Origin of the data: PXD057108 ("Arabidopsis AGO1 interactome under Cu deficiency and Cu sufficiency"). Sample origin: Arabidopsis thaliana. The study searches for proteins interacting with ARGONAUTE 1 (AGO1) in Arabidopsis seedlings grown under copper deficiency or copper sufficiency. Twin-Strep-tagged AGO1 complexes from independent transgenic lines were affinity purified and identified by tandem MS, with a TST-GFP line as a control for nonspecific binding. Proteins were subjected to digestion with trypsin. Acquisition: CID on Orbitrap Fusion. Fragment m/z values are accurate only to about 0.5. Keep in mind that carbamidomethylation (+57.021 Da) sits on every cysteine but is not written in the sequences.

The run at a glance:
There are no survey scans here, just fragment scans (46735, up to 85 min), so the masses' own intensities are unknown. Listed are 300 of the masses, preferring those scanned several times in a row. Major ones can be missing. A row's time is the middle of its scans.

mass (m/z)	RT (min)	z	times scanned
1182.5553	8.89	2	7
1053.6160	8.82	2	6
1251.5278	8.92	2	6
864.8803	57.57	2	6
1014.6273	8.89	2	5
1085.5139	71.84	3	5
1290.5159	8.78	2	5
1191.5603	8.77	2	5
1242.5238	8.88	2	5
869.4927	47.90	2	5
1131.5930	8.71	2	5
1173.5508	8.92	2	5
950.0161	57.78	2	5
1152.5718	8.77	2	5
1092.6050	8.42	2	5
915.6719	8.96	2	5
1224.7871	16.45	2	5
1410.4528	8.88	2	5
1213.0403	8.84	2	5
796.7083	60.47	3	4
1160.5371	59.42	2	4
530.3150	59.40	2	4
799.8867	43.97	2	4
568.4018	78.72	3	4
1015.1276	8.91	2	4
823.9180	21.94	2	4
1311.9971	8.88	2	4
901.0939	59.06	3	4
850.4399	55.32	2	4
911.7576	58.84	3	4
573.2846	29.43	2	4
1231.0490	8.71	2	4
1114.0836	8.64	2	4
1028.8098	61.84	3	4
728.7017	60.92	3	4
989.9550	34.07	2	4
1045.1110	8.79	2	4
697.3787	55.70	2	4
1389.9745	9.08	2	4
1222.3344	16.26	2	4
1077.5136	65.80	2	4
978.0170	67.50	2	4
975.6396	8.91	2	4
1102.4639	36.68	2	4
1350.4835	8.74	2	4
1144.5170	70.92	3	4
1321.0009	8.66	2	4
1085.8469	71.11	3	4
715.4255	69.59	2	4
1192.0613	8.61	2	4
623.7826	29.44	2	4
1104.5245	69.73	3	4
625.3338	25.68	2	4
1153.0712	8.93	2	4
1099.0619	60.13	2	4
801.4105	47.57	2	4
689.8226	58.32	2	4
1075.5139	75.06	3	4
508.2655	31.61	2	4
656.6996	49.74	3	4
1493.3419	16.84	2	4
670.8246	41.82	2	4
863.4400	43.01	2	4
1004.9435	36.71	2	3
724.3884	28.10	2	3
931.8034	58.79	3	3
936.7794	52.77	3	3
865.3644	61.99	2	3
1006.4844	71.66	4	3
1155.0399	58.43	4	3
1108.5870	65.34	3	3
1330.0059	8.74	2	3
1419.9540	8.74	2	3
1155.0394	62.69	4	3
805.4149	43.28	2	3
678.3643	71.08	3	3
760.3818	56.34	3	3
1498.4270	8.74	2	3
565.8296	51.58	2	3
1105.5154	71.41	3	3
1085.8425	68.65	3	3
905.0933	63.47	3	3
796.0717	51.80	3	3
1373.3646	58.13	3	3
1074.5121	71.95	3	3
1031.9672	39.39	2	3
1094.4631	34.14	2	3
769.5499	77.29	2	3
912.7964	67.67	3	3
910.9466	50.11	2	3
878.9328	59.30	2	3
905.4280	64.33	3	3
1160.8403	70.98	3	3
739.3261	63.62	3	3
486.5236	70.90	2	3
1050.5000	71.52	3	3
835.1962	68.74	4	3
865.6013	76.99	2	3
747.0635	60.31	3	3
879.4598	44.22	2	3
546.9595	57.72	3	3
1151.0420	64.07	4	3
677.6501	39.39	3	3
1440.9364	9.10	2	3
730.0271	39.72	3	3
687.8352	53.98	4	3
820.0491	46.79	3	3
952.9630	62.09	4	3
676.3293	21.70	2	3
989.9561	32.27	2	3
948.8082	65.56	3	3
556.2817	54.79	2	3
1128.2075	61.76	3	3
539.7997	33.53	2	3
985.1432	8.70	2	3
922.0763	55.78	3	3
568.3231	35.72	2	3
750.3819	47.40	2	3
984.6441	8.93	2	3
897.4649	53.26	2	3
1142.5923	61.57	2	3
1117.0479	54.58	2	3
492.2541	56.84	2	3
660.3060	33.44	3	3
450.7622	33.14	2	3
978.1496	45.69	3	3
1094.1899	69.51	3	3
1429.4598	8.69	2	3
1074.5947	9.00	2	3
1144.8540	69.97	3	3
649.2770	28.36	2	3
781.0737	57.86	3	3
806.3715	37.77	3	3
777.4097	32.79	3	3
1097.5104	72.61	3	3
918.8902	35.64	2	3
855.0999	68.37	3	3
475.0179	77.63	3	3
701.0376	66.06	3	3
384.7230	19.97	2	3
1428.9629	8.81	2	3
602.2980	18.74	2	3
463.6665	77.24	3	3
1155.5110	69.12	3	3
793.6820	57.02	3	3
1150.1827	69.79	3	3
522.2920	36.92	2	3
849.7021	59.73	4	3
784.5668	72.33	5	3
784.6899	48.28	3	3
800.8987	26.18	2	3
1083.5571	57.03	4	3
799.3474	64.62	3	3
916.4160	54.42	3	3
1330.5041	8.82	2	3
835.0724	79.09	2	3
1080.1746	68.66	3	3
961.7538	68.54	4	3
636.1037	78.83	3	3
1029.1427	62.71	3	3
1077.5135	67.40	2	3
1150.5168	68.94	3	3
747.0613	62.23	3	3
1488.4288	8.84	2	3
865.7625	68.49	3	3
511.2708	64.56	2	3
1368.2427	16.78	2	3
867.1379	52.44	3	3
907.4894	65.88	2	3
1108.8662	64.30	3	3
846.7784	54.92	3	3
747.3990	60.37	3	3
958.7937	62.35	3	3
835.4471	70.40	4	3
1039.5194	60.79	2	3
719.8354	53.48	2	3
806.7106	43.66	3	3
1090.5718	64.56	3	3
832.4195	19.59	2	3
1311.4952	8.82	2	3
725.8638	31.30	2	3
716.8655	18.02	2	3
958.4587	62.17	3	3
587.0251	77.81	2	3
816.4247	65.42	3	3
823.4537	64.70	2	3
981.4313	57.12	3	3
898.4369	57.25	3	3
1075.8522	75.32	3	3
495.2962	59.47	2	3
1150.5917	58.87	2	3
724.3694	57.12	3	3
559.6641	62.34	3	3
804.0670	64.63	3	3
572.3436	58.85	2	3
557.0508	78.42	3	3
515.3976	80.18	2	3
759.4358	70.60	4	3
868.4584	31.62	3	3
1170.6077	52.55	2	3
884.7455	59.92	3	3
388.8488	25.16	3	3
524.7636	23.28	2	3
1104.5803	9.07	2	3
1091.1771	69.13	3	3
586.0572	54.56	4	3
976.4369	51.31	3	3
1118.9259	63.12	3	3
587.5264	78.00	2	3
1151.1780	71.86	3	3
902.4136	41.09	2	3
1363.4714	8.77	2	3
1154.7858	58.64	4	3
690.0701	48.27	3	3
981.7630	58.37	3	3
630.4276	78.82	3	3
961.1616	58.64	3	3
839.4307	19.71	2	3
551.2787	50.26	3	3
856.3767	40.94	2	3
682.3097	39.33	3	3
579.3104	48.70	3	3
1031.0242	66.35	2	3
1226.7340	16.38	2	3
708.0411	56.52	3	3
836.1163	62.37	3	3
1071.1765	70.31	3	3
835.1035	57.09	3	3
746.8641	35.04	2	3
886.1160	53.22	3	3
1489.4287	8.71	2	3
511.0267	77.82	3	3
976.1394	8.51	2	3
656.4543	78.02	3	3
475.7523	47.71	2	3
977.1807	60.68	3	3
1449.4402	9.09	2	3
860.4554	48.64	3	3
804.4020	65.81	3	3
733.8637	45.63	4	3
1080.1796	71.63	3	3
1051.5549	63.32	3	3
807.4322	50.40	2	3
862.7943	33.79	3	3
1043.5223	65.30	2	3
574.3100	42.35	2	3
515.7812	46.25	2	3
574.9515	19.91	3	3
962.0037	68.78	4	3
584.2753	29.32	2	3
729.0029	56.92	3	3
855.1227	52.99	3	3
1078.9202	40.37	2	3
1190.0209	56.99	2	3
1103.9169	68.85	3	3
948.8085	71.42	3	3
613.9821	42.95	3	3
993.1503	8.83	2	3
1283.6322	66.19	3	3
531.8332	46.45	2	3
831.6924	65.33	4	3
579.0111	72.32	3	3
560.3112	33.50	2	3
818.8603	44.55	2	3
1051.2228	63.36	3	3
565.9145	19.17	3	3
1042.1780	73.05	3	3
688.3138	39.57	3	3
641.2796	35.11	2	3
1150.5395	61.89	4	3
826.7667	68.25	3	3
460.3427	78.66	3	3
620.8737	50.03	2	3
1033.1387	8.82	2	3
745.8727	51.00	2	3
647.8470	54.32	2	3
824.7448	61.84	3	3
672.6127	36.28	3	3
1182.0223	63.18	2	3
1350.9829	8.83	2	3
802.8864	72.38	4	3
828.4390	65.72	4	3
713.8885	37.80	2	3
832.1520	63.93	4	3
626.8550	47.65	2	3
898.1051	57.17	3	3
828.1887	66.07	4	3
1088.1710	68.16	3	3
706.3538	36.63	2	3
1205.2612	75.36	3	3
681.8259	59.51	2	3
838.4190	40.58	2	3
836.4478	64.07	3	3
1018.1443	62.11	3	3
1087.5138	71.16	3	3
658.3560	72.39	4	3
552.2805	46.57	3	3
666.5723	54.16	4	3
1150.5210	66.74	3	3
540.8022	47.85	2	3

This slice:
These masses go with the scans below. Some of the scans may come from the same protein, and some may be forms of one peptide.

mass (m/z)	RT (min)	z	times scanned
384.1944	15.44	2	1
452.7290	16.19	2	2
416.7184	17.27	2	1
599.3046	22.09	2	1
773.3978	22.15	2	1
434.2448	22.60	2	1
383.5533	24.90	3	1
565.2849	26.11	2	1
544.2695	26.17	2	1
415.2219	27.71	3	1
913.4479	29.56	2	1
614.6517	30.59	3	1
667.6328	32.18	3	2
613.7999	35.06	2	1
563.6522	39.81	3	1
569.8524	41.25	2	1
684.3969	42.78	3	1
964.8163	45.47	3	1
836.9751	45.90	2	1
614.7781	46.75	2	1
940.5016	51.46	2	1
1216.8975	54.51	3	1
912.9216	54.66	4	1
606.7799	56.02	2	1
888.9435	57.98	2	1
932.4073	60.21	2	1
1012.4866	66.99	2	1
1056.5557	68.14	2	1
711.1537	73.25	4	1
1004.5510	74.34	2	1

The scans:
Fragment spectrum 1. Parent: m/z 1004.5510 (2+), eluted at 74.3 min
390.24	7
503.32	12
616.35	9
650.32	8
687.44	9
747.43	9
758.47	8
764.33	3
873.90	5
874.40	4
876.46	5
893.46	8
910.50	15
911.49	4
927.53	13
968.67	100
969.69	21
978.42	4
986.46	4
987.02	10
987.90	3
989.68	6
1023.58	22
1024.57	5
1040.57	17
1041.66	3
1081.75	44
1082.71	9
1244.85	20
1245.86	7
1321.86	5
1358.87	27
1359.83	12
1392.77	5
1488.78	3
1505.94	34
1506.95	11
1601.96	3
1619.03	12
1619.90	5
Explained peaks:
ion	m/z
y5	616.35
y6	687.44
y7	758.47
y9	968.67
y10	1081.75
y11	1244.85
y12	1358.87
y13	1505.94
y14	1619.03
b5	650.32
b6	764.33
b7	927.53
b8	1040.57
b11	1321.86
b12	1392.77
b6-17	747.43
b7-17	910.50
b8-17	1023.58
y4 or b4	503.32
b7-17 isotope	911.49
y9 isotope	969.69
b8-17 isotope	1024.57
b8 isotope	1041.66
y10 isotope	1082.71
y11 isotope	1245.86
y12 isotope	1359.83
y13 isotope	1506.95
y14 isotope	1619.90
First choice: FNQLFNYLPLAALIENK - 0.99

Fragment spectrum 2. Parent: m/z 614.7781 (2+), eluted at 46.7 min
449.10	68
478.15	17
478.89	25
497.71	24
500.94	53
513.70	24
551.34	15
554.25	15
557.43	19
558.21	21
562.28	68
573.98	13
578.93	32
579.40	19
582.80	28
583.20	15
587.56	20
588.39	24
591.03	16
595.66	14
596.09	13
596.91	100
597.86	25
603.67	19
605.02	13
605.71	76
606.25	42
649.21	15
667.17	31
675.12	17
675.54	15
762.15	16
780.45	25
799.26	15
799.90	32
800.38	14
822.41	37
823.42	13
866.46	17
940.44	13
Explained peaks:
ion	m/z
y4	449.10
y5	562.28
y6	675.12
y7	822.41
y9(2+)	513.70
b5	554.25
b6	667.17
b7	780.45
b8	940.44
b6-18	649.21
prec-18(2+)	605.71
y7 isotope	823.42
First choice: SDGM[Oxidation]FLLCGGR - 0.99

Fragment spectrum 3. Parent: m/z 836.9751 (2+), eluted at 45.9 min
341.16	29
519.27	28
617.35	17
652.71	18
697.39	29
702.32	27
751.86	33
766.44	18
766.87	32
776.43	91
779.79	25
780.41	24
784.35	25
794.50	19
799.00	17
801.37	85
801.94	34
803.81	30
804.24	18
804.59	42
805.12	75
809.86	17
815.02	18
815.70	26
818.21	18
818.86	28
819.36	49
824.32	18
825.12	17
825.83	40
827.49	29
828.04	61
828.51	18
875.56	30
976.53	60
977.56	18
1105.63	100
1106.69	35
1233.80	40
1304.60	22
Explained peaks:
ion	m/z
y5	519.27
y8	776.43
y9	875.56
y10	976.53
y11	1105.63
y12	1233.80
y12(2+)	617.35
y13	1304.60
y15(2+)	751.86
y16(2+)	801.37
b7	697.39
b8-18	780.41
y14(2+) or y7-17	702.32
prec-18(2+)	828.04
y10 isotope	977.56
y11 isotope	1106.69
First choice: AVVVAKETVGSLGGMVR - 0.99

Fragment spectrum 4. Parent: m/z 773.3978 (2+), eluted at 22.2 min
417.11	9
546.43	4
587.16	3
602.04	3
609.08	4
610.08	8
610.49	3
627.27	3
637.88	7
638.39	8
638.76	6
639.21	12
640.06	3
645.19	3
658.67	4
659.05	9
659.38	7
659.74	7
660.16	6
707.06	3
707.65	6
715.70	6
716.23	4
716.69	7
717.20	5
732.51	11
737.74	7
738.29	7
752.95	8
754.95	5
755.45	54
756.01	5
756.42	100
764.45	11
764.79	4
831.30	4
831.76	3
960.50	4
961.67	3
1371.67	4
Explained peaks:
ion	m/z
y4	546.43
y6	732.51
y8	960.50
y14(2+)	717.20
b14	1371.67
prec-18(2+)	764.45
First choice: IGGASEAEVGEKKDR - 0.90

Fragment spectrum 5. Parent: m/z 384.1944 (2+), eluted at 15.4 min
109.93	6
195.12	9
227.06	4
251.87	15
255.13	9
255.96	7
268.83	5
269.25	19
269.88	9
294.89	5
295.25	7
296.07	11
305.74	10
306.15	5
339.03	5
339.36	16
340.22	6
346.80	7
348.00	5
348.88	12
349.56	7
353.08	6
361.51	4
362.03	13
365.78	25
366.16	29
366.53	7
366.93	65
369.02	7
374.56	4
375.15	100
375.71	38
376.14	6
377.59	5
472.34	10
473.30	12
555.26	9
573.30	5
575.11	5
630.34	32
Explained peaks:
ion	m/z
y4	472.34
y5	573.30
y6	630.34
b2	195.12
b3	296.07
y5-18	555.26
First choice: HGTPAER - 0.95

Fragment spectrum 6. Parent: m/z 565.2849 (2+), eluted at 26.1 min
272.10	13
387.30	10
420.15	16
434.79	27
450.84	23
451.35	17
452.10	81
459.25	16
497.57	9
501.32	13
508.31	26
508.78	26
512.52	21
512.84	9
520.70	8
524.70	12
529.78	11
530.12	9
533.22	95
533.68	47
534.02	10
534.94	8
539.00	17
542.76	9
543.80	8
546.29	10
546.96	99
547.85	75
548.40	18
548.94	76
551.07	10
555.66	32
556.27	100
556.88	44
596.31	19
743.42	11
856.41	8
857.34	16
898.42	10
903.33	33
Explained peaks:
ion	m/z
y5	459.25
y6	596.31
y7	743.42
y8	903.33
y8(2+)	452.10
y9(2+)	508.78
b3	387.30
b8	898.42
prec-18(2+)	556.27
First choice: IICM[Oxidation]HGGIGR - 0.99

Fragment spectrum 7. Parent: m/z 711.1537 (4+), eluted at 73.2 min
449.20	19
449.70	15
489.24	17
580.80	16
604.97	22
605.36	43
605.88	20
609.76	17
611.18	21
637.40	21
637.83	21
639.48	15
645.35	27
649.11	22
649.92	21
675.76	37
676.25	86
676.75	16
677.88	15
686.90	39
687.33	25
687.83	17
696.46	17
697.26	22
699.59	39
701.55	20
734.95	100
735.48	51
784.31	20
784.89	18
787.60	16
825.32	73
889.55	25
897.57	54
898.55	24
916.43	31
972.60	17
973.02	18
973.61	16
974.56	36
Explained peaks:
ion	m/z
y14(2+)	734.95
y15(2+)	784.31
b10(2+)	580.80
b11(2+)	637.40
b12(2+)	686.90
b15(2+)	787.60
b17(2+)	916.43
b18(2+)	973.02
y8 or y17(2+)	897.57
First choice: LSFKDIDEVILVGGSTRIPAVQDLVR at M+1 - 0.85

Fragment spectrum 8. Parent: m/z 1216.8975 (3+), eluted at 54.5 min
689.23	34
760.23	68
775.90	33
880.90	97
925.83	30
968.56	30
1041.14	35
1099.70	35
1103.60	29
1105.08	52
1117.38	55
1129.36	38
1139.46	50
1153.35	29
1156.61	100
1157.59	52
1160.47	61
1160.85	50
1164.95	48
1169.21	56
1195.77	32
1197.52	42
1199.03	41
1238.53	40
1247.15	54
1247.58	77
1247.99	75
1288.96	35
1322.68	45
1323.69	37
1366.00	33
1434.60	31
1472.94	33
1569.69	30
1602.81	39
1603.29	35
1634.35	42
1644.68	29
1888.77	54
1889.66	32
Explained peaks:
ion	m/z
y6	689.23
y7	760.23
y13	1322.68
y15(2+)	775.90
y17(2+)	880.90
y25(2+)	1247.15
y31(2+)	1569.69
b12	1156.61
b20	1888.77
b23(2+)	1099.70
b28(2+)	1366.00
b22-18(2+)	1041.14
b12 isotope	1157.59
y13 isotope	1323.69
b20 isotope	1889.66
First choice: AAQLGAGTLDEEPSTSDASSPIVESTTDGTANEGDVR - 0.60

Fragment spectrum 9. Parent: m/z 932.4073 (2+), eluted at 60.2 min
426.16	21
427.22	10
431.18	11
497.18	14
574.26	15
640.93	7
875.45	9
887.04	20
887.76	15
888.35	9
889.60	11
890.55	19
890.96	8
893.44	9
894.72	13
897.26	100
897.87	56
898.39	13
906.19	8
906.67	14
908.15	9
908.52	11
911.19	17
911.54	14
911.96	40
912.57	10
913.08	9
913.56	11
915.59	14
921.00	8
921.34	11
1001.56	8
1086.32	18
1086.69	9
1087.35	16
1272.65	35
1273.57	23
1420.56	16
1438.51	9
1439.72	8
Explained peaks:
ion	m/z
y4	426.16
y5	497.18
y10	1086.32
y11	1272.65
b7	893.44
b12	1438.51
b5-18	574.26
b7-18	875.45
b12-18	1420.56
y11 isotope	1273.57
First choice: TLETFWDDEDDAPGPR - 0.90

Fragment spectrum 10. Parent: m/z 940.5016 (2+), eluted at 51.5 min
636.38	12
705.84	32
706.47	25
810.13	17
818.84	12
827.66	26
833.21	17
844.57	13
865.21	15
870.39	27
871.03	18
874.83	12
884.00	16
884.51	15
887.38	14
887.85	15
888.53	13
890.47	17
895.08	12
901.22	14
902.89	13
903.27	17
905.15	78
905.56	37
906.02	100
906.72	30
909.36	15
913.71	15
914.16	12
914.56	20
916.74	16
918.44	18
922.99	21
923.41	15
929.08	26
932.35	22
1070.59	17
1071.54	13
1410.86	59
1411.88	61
Explained peaks:
ion	m/z
y5	636.38
y7	870.39
y9	1070.59
y13	1410.86
y13(2+)	705.84
y15(2+)	827.66
y16(2+)	884.00
y9 isotope	1071.54
y13 isotope	1411.88
First choice: IINEPTAASLAYGFERK - 0.90

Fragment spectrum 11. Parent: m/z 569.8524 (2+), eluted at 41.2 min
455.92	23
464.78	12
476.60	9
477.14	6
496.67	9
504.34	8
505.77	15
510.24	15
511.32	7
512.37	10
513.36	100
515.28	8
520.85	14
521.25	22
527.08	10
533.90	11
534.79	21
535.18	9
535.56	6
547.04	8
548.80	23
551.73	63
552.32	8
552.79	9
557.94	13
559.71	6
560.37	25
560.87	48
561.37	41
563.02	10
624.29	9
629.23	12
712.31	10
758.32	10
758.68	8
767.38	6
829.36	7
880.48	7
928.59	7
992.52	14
Explained peaks:
ion	m/z
y4	515.28
y6	758.32
y8	928.59
y8(2+)	464.78
y9(2+)	513.36
b6	624.29
b9	992.52
prec-18(2+)	560.87
First choice: IPAVQDLVRK - 0.98

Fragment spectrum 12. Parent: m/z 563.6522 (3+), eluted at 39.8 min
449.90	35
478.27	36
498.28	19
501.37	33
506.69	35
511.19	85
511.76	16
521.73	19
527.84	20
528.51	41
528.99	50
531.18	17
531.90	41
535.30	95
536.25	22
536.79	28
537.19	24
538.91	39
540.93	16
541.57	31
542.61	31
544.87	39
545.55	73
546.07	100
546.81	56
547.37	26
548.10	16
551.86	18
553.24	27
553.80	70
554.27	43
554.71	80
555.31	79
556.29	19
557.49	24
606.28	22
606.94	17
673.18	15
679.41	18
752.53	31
Explained peaks:
ion	m/z
y4	478.27
y5	535.30
b13(2+)	606.28
b7-18	679.41
y5 isotope	536.25
First choice: AVVVAKETVGSLGGM[Oxidation]VR - 0.60

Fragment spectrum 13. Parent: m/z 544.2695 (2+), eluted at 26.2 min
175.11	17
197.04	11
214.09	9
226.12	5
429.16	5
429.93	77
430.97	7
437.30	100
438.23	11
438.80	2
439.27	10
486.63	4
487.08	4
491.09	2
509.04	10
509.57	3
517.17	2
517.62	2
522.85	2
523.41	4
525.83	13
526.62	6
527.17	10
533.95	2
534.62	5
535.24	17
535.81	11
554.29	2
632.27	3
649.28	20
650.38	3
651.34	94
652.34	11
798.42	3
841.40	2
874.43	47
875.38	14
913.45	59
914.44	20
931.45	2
Explained peaks:
ion	m/z
y1	175.11
y3	437.30
y5	649.28
y7	874.43
b2	214.09
b4	439.27
b6	651.34
b7	798.42
b8	913.45
y5-17	632.27
b2-17	197.04
y3 isotope	438.23
y5 isotope	650.38
b6 isotope	652.34
y7 isotope	875.38
b8 isotope	914.44
First choice: GRPQPDFDR - 0.99

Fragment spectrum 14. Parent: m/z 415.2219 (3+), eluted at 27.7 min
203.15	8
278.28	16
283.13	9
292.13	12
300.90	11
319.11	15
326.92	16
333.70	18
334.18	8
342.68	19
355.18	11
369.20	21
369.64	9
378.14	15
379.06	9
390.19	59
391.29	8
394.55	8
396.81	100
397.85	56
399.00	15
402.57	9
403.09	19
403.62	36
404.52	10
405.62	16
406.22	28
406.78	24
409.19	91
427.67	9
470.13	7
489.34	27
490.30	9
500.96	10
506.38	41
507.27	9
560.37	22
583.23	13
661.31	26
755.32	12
Explained peaks:
ion	m/z
y3	319.11
y4	390.19
y5	489.34
y6	560.37
y7	661.31
b3	369.20
b4	470.13
b5	583.23
b5(2+)	292.13
b6(2+)	342.68
b7	755.32
b7(2+)	378.14
b8(2+)	427.67
b6-18(2+)	333.70
prec-18(3+)	409.19
y4 isotope	391.29
y5 isotope	490.30
First choice: CAHTLTAVAATK - 0.99

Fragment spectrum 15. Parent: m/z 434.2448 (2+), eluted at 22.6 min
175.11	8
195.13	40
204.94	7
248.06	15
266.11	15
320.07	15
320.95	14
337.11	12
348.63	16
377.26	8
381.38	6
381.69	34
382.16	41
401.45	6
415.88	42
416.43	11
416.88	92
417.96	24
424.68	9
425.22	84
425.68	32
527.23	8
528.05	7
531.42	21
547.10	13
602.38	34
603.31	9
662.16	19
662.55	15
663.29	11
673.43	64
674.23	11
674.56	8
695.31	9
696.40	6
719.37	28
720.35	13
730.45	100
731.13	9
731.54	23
Explained peaks:
ion	m/z
y1	175.11
y5	531.42
y6	602.38
y7	673.43
y8	730.45
b2	195.13
b3	266.11
b4	337.11
b3-18	248.06
prec-18(2+)	425.22
y6 isotope	603.31
y7 isotope	674.23
First choice: HGAASVGIR - 0.99

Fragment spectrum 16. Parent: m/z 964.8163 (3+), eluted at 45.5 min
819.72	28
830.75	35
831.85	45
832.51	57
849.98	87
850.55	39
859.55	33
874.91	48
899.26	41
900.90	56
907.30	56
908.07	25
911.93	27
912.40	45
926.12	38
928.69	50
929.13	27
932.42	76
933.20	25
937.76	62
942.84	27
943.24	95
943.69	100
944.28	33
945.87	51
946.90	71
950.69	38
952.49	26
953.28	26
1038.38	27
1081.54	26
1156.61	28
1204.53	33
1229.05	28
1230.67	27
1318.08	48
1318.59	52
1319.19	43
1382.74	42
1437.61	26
Explained peaks: nothing assigned
First choice: no reliable match

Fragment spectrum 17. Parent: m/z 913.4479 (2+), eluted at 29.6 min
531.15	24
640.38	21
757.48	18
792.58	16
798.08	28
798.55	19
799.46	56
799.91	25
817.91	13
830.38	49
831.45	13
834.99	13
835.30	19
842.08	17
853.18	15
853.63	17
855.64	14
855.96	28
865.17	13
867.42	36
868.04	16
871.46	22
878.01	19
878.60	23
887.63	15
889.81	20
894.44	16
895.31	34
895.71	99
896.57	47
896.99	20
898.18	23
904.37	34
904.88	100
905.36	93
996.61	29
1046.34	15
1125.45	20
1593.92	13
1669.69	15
Explained peaks:
ion	m/z
y7	867.42
y8	996.61
y9	1125.45
y14	1669.69
y14(2+)	835.30
b4	531.15
b7	830.38
b9	1046.34
prec-18(2+)	904.88
prec-17(2+)	905.36
b7 isotope	831.45
First choice: RMNEVAEESKQVSYR - 0.90

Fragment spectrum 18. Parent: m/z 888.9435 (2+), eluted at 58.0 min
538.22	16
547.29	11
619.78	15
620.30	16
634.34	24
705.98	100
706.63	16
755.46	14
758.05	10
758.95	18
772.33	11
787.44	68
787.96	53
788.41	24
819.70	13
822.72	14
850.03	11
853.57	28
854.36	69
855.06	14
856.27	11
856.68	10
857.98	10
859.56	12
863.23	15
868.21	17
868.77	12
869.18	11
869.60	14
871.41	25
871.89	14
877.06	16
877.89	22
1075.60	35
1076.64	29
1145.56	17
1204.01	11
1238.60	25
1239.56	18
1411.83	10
Explained peaks:
ion	m/z
y4	547.29
y5	634.34
y7-17	787.44
b8-18	755.46
First choice: LTEASAAEAEVASSVWR - 0.60

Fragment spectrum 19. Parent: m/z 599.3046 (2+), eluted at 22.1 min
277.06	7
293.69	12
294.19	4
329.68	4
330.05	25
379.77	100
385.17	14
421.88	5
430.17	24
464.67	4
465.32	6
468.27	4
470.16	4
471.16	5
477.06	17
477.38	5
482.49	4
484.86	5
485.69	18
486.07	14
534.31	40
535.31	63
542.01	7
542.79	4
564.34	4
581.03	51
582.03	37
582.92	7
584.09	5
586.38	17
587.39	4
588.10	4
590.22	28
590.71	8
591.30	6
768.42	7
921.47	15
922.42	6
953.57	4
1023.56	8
Explained peaks:
ion	m/z
y4	430.17
y5	586.38
y5(2+)	293.69
y7(2+)	379.77
y9(2+)	485.69
b7	768.42
b7(2+)	385.17
b10	1023.56
y9-17	953.57
b9(2+) or y9-18(2+)	477.06
prec-18(2+)	590.22
y5 isotope	587.39
First choice: LNPDGDRPSAR - 0.99

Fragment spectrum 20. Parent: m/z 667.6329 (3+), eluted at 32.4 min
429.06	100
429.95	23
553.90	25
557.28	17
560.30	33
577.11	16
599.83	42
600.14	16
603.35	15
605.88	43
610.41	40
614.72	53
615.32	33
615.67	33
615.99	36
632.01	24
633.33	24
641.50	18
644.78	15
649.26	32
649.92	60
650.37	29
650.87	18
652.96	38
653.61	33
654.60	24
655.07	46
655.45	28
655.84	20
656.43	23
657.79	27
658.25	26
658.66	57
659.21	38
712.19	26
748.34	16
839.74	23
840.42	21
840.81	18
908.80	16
Explained peaks: nothing assigned
First choice: not identified

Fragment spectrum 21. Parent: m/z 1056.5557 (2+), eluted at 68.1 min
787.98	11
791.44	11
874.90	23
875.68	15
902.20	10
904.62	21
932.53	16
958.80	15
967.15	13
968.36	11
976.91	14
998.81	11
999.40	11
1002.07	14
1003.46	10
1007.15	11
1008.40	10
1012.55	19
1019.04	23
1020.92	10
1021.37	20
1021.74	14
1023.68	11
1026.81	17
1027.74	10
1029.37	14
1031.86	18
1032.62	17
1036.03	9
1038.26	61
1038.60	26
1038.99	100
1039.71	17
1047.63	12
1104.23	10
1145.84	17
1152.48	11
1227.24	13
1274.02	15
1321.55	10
Explained peaks:
ion	m/z
y6	791.44
y7	904.62
y9	1145.84
b12	1321.55
prec-18(2+)	1047.63
First choice: FTDSSVQSDIKLWPFTLK - 0.90

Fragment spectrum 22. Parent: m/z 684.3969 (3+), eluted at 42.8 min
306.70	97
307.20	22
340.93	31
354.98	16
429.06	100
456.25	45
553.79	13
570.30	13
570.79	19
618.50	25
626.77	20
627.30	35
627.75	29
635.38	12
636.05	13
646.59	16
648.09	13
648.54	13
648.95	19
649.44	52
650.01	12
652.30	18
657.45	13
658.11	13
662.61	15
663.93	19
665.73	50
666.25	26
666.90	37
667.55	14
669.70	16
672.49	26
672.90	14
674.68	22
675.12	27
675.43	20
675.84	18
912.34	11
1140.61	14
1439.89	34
Explained peaks:
ion	m/z
y5(2+)	306.70
y8(2+)	456.25
y17(3+)	618.50
b11	1140.61
b11(2+)	570.79
b14	1439.89
First choice: VVVVASTNRVDAIDPALRR - 0.60

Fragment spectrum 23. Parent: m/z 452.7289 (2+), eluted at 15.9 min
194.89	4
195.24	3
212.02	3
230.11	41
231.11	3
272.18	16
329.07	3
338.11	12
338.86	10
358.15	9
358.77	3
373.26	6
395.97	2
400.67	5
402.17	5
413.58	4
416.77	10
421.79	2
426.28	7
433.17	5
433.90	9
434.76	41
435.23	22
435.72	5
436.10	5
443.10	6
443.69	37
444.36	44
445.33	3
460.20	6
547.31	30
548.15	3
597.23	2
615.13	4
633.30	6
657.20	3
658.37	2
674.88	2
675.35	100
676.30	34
Explained peaks:
ion	m/z
y2	272.18
y3	373.26
y4	460.20
y5	547.31
y6	675.35
y6(2+)	338.11
y7(2+)	402.17
b2	230.11
b3	358.15
b6	633.30
b2-18	212.02
prec-18(2+)	443.69
y5 isotope	548.15
y6 isotope	676.30
First choice: TQQSSTPR - 0.99

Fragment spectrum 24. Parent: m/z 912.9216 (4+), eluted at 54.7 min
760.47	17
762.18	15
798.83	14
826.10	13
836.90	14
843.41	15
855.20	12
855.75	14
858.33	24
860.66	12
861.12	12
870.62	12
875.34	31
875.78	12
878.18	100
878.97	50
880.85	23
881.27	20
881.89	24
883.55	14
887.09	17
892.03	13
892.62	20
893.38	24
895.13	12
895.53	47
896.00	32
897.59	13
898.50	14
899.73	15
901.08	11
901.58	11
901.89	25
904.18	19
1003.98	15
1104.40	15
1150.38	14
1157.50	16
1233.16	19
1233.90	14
Explained peaks:
ion	m/z
y7	760.47
b10	898.50
b19(2+)	901.58
y8-18	843.41
First choice: AAQLGAGTLDEEPSTSDASSPIVESTTDGTANEGDVR - 0.60

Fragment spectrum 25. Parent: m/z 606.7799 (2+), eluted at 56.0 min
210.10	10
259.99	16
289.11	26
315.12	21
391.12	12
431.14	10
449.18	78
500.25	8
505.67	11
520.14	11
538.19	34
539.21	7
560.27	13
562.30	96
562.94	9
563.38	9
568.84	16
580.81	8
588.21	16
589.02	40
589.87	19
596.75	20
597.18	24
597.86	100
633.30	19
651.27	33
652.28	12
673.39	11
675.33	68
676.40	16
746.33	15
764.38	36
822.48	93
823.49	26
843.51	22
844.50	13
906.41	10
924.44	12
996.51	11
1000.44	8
Against scan 2, the neutral mass is about 16.00 Da lighter. Recurring here: scan 2's y4, y5, y6 and y7. Moved by the same mass, divided by the ion's charge: scan 2's b5 to 538.19, b6 to 651.27, b7 to 764.38, b8 to 924.44, y9(2+) to 505.67.
Explained peaks:
ion	m/z
y3	289.11
y4	449.18
y5	562.30
y6	675.33
y7	822.48
y9(2+)	505.67
b3	259.99
b4	391.12
b5	538.19
b6	651.27
b7	764.38
b8	924.44
y4-18	431.14
b5-18	520.14
b6-18	633.30
b7-18	746.33
b8-18	906.41
prec-18(2+)	597.86
b5 isotope	539.21
b6 isotope	652.28
y6 isotope	676.40
y7 isotope	823.49
First choice: SDGMFLLCGGR - 0.99

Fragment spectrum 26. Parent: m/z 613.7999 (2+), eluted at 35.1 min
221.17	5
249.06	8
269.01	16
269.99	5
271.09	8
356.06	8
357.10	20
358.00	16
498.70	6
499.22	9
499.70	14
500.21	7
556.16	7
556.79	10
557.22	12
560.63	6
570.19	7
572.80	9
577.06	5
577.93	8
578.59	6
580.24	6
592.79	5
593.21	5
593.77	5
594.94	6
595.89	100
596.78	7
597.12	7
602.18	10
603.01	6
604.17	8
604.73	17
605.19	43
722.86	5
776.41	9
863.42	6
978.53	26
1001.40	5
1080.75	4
Explained peaks:
ion	m/z
y7	776.41
y8	863.42
y9	978.53
b2	249.06
y3-18	357.10
a2	221.17
prec-18(2+)	605.19
First choice: FTDSSVQSDIK - 0.90

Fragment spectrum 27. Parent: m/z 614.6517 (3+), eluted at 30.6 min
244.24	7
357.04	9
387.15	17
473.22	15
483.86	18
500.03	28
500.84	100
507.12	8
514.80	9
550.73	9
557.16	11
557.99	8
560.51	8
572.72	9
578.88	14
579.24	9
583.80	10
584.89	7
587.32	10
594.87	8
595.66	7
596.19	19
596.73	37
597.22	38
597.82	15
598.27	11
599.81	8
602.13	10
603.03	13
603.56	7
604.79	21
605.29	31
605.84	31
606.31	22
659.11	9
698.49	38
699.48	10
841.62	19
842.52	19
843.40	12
Explained peaks:
ion	m/z
y4	473.22
y6	698.49
y10(2+)	557.16
b3	387.15
b10(2+)	572.72
y11-18(2+)	605.29
b5-18	597.22
y6 isotope	699.48
First choice: RMVPMNNSDVPQPTKK - 0.90

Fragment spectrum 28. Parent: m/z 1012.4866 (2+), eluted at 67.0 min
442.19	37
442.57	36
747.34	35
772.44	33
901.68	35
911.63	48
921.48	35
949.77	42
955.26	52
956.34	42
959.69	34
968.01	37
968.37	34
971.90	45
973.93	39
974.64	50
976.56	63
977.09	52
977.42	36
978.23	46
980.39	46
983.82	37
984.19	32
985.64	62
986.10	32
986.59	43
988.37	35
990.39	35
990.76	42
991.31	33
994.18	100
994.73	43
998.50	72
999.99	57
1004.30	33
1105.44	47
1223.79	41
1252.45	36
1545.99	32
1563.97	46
Explained peaks:
ion	m/z
y6	747.34
y9	1004.30
y10	1105.44
y11	1252.45
b7	772.44
First choice: IAEETDLFTGAELEGLCR - 0.90

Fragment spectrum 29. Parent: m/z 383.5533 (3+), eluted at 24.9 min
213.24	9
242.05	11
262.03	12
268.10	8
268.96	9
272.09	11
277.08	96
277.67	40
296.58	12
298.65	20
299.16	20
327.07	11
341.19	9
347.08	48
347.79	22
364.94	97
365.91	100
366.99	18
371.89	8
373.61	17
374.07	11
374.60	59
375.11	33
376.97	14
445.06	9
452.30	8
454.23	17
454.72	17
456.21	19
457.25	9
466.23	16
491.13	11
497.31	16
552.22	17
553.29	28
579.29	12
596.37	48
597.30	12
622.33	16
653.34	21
Explained peaks:
ion	m/z
y2	272.09
y4	456.21
y5	553.29
y5(2+)	277.08
y9(2+)	454.23
b2	242.05
b6	596.37
b6(2+)	298.65
b7(2+)	347.08
b6 isotope	597.30
First choice: LKPAGEPPSPR - 0.98

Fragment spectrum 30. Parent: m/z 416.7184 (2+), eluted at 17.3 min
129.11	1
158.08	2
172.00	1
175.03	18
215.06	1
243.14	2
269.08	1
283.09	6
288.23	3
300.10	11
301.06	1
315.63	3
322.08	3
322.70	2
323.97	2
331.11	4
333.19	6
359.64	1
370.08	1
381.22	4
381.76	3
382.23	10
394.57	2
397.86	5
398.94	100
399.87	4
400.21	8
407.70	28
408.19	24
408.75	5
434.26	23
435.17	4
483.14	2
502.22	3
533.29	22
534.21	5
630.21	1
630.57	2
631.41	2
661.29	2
Explained peaks:
ion	m/z
y1	175.03
y3	333.19
y4	434.26
y5	533.29
y6	661.29
y6(2+)	331.11
b3	300.10
b3-17	283.09
b4-18	381.22
b4-17	382.23
prec-18(2+)	407.70
y4 isotope	435.17
y5 isotope	534.21
First choice: NGQVTSAR - 0.99

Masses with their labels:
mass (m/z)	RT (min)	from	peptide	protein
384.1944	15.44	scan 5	HGTPAER	Splicing factor 3B subunit 4 (Q8LAF1)
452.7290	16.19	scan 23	TQQSSTPR	BSL1
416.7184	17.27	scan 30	NGQVTSAR	BSL1
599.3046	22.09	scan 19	LNPDGDRPSAR	BSL1
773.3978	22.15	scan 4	IGGASEAEVGEKKDR	CPN60
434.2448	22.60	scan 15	HGAASVGIR	BSL1
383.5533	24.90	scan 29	LKPAGEPPSPR	BSL1
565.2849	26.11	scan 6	IICM[Oxidation]HGGIGR	BSL1 (or a close relative)
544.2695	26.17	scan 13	GRPQPDFDR	BSL1
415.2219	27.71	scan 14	CAHTLTAVAATK	BSL1
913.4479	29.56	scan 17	RMNEVAEESKQVSYR	HSP70-7
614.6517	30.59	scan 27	RMVPMNNSDVPQPTKK	BSL1
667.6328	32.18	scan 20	unknown	-
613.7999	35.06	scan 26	FTDSSVQSDIK	HSP70-3
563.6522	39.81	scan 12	AVVVAKETVGSLGGM[Oxidation]VR (uncertain)	BSL1, if the peptide is right
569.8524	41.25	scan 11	IPAVQDLVRK	HSP70-7
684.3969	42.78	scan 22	VVVVASTNRVDAIDPALRR (uncertain)	CDC48B, if the peptide is right
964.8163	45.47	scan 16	unknown	-
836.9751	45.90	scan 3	AVVVAKETVGSLGGMVR	BSL1
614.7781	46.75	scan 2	SDGM[Oxidation]FLLCGGR	BSL1
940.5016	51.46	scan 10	IINEPTAASLAYGFERK	HSP70-7
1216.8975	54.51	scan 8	AAQLGAGTLDEEPSTSDASSPIVESTTDGTANEGDVR (uncertain)	BSL1, if the peptide is right
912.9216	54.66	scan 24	AAQLGAGTLDEEPSTSDASSPIVESTTDGTANEGDVR (uncertain)	BSL1, if the peptide is right
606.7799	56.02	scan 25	SDGMFLLCGGR	BSL1
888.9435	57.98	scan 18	LTEASAAEAEVASSVWR (uncertain)	BSL1, if the peptide is right
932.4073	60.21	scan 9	TLETFWDDEDDAPGPR	BSL1
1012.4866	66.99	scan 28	IAEETDLFTGAELEGLCR	CDC48B
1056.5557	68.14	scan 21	FTDSSVQSDIKLWPFTLK	HSP70-3
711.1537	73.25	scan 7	LSFKDIDEVILVGGSTRIPAVQDLVR at M+1	HSP70-7
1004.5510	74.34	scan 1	FNQLFNYLPLAALIENK	BSL1

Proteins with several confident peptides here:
- Scans 1, 2, 3, 6, 9, 13, 14, 15, 19, 23, 25, 27, 29 and 30: 13 peptides of Serine/threonine-protein phosphatase BSL1 (BSL1, Q8L7U5). These scans cover residues 15-42, 89-99, 195-205, 214-224, 303-310, 330-338, 376-383, 472-488, 501-516, 682-708 and 867-875 of its 881 residues. 1 of the peptides could also come from a close relative. Scans 8, 12, 18 and 24 may belong here too.
- Scans 7, 10, 11 and 17: 4 peptides of Heat shock 70 kDa protein 7, chloroplastic (HSP70-7, Q9LTX9). These scans cover residues 152-166, 244-260 and 400-426 of its 718 residues.
- Scans 21 and 26: 2 peptides of Heat shock 70 kDa protein 3 (HSP70-3, O65719). These scans cover residues 81-98 of its 649 residues.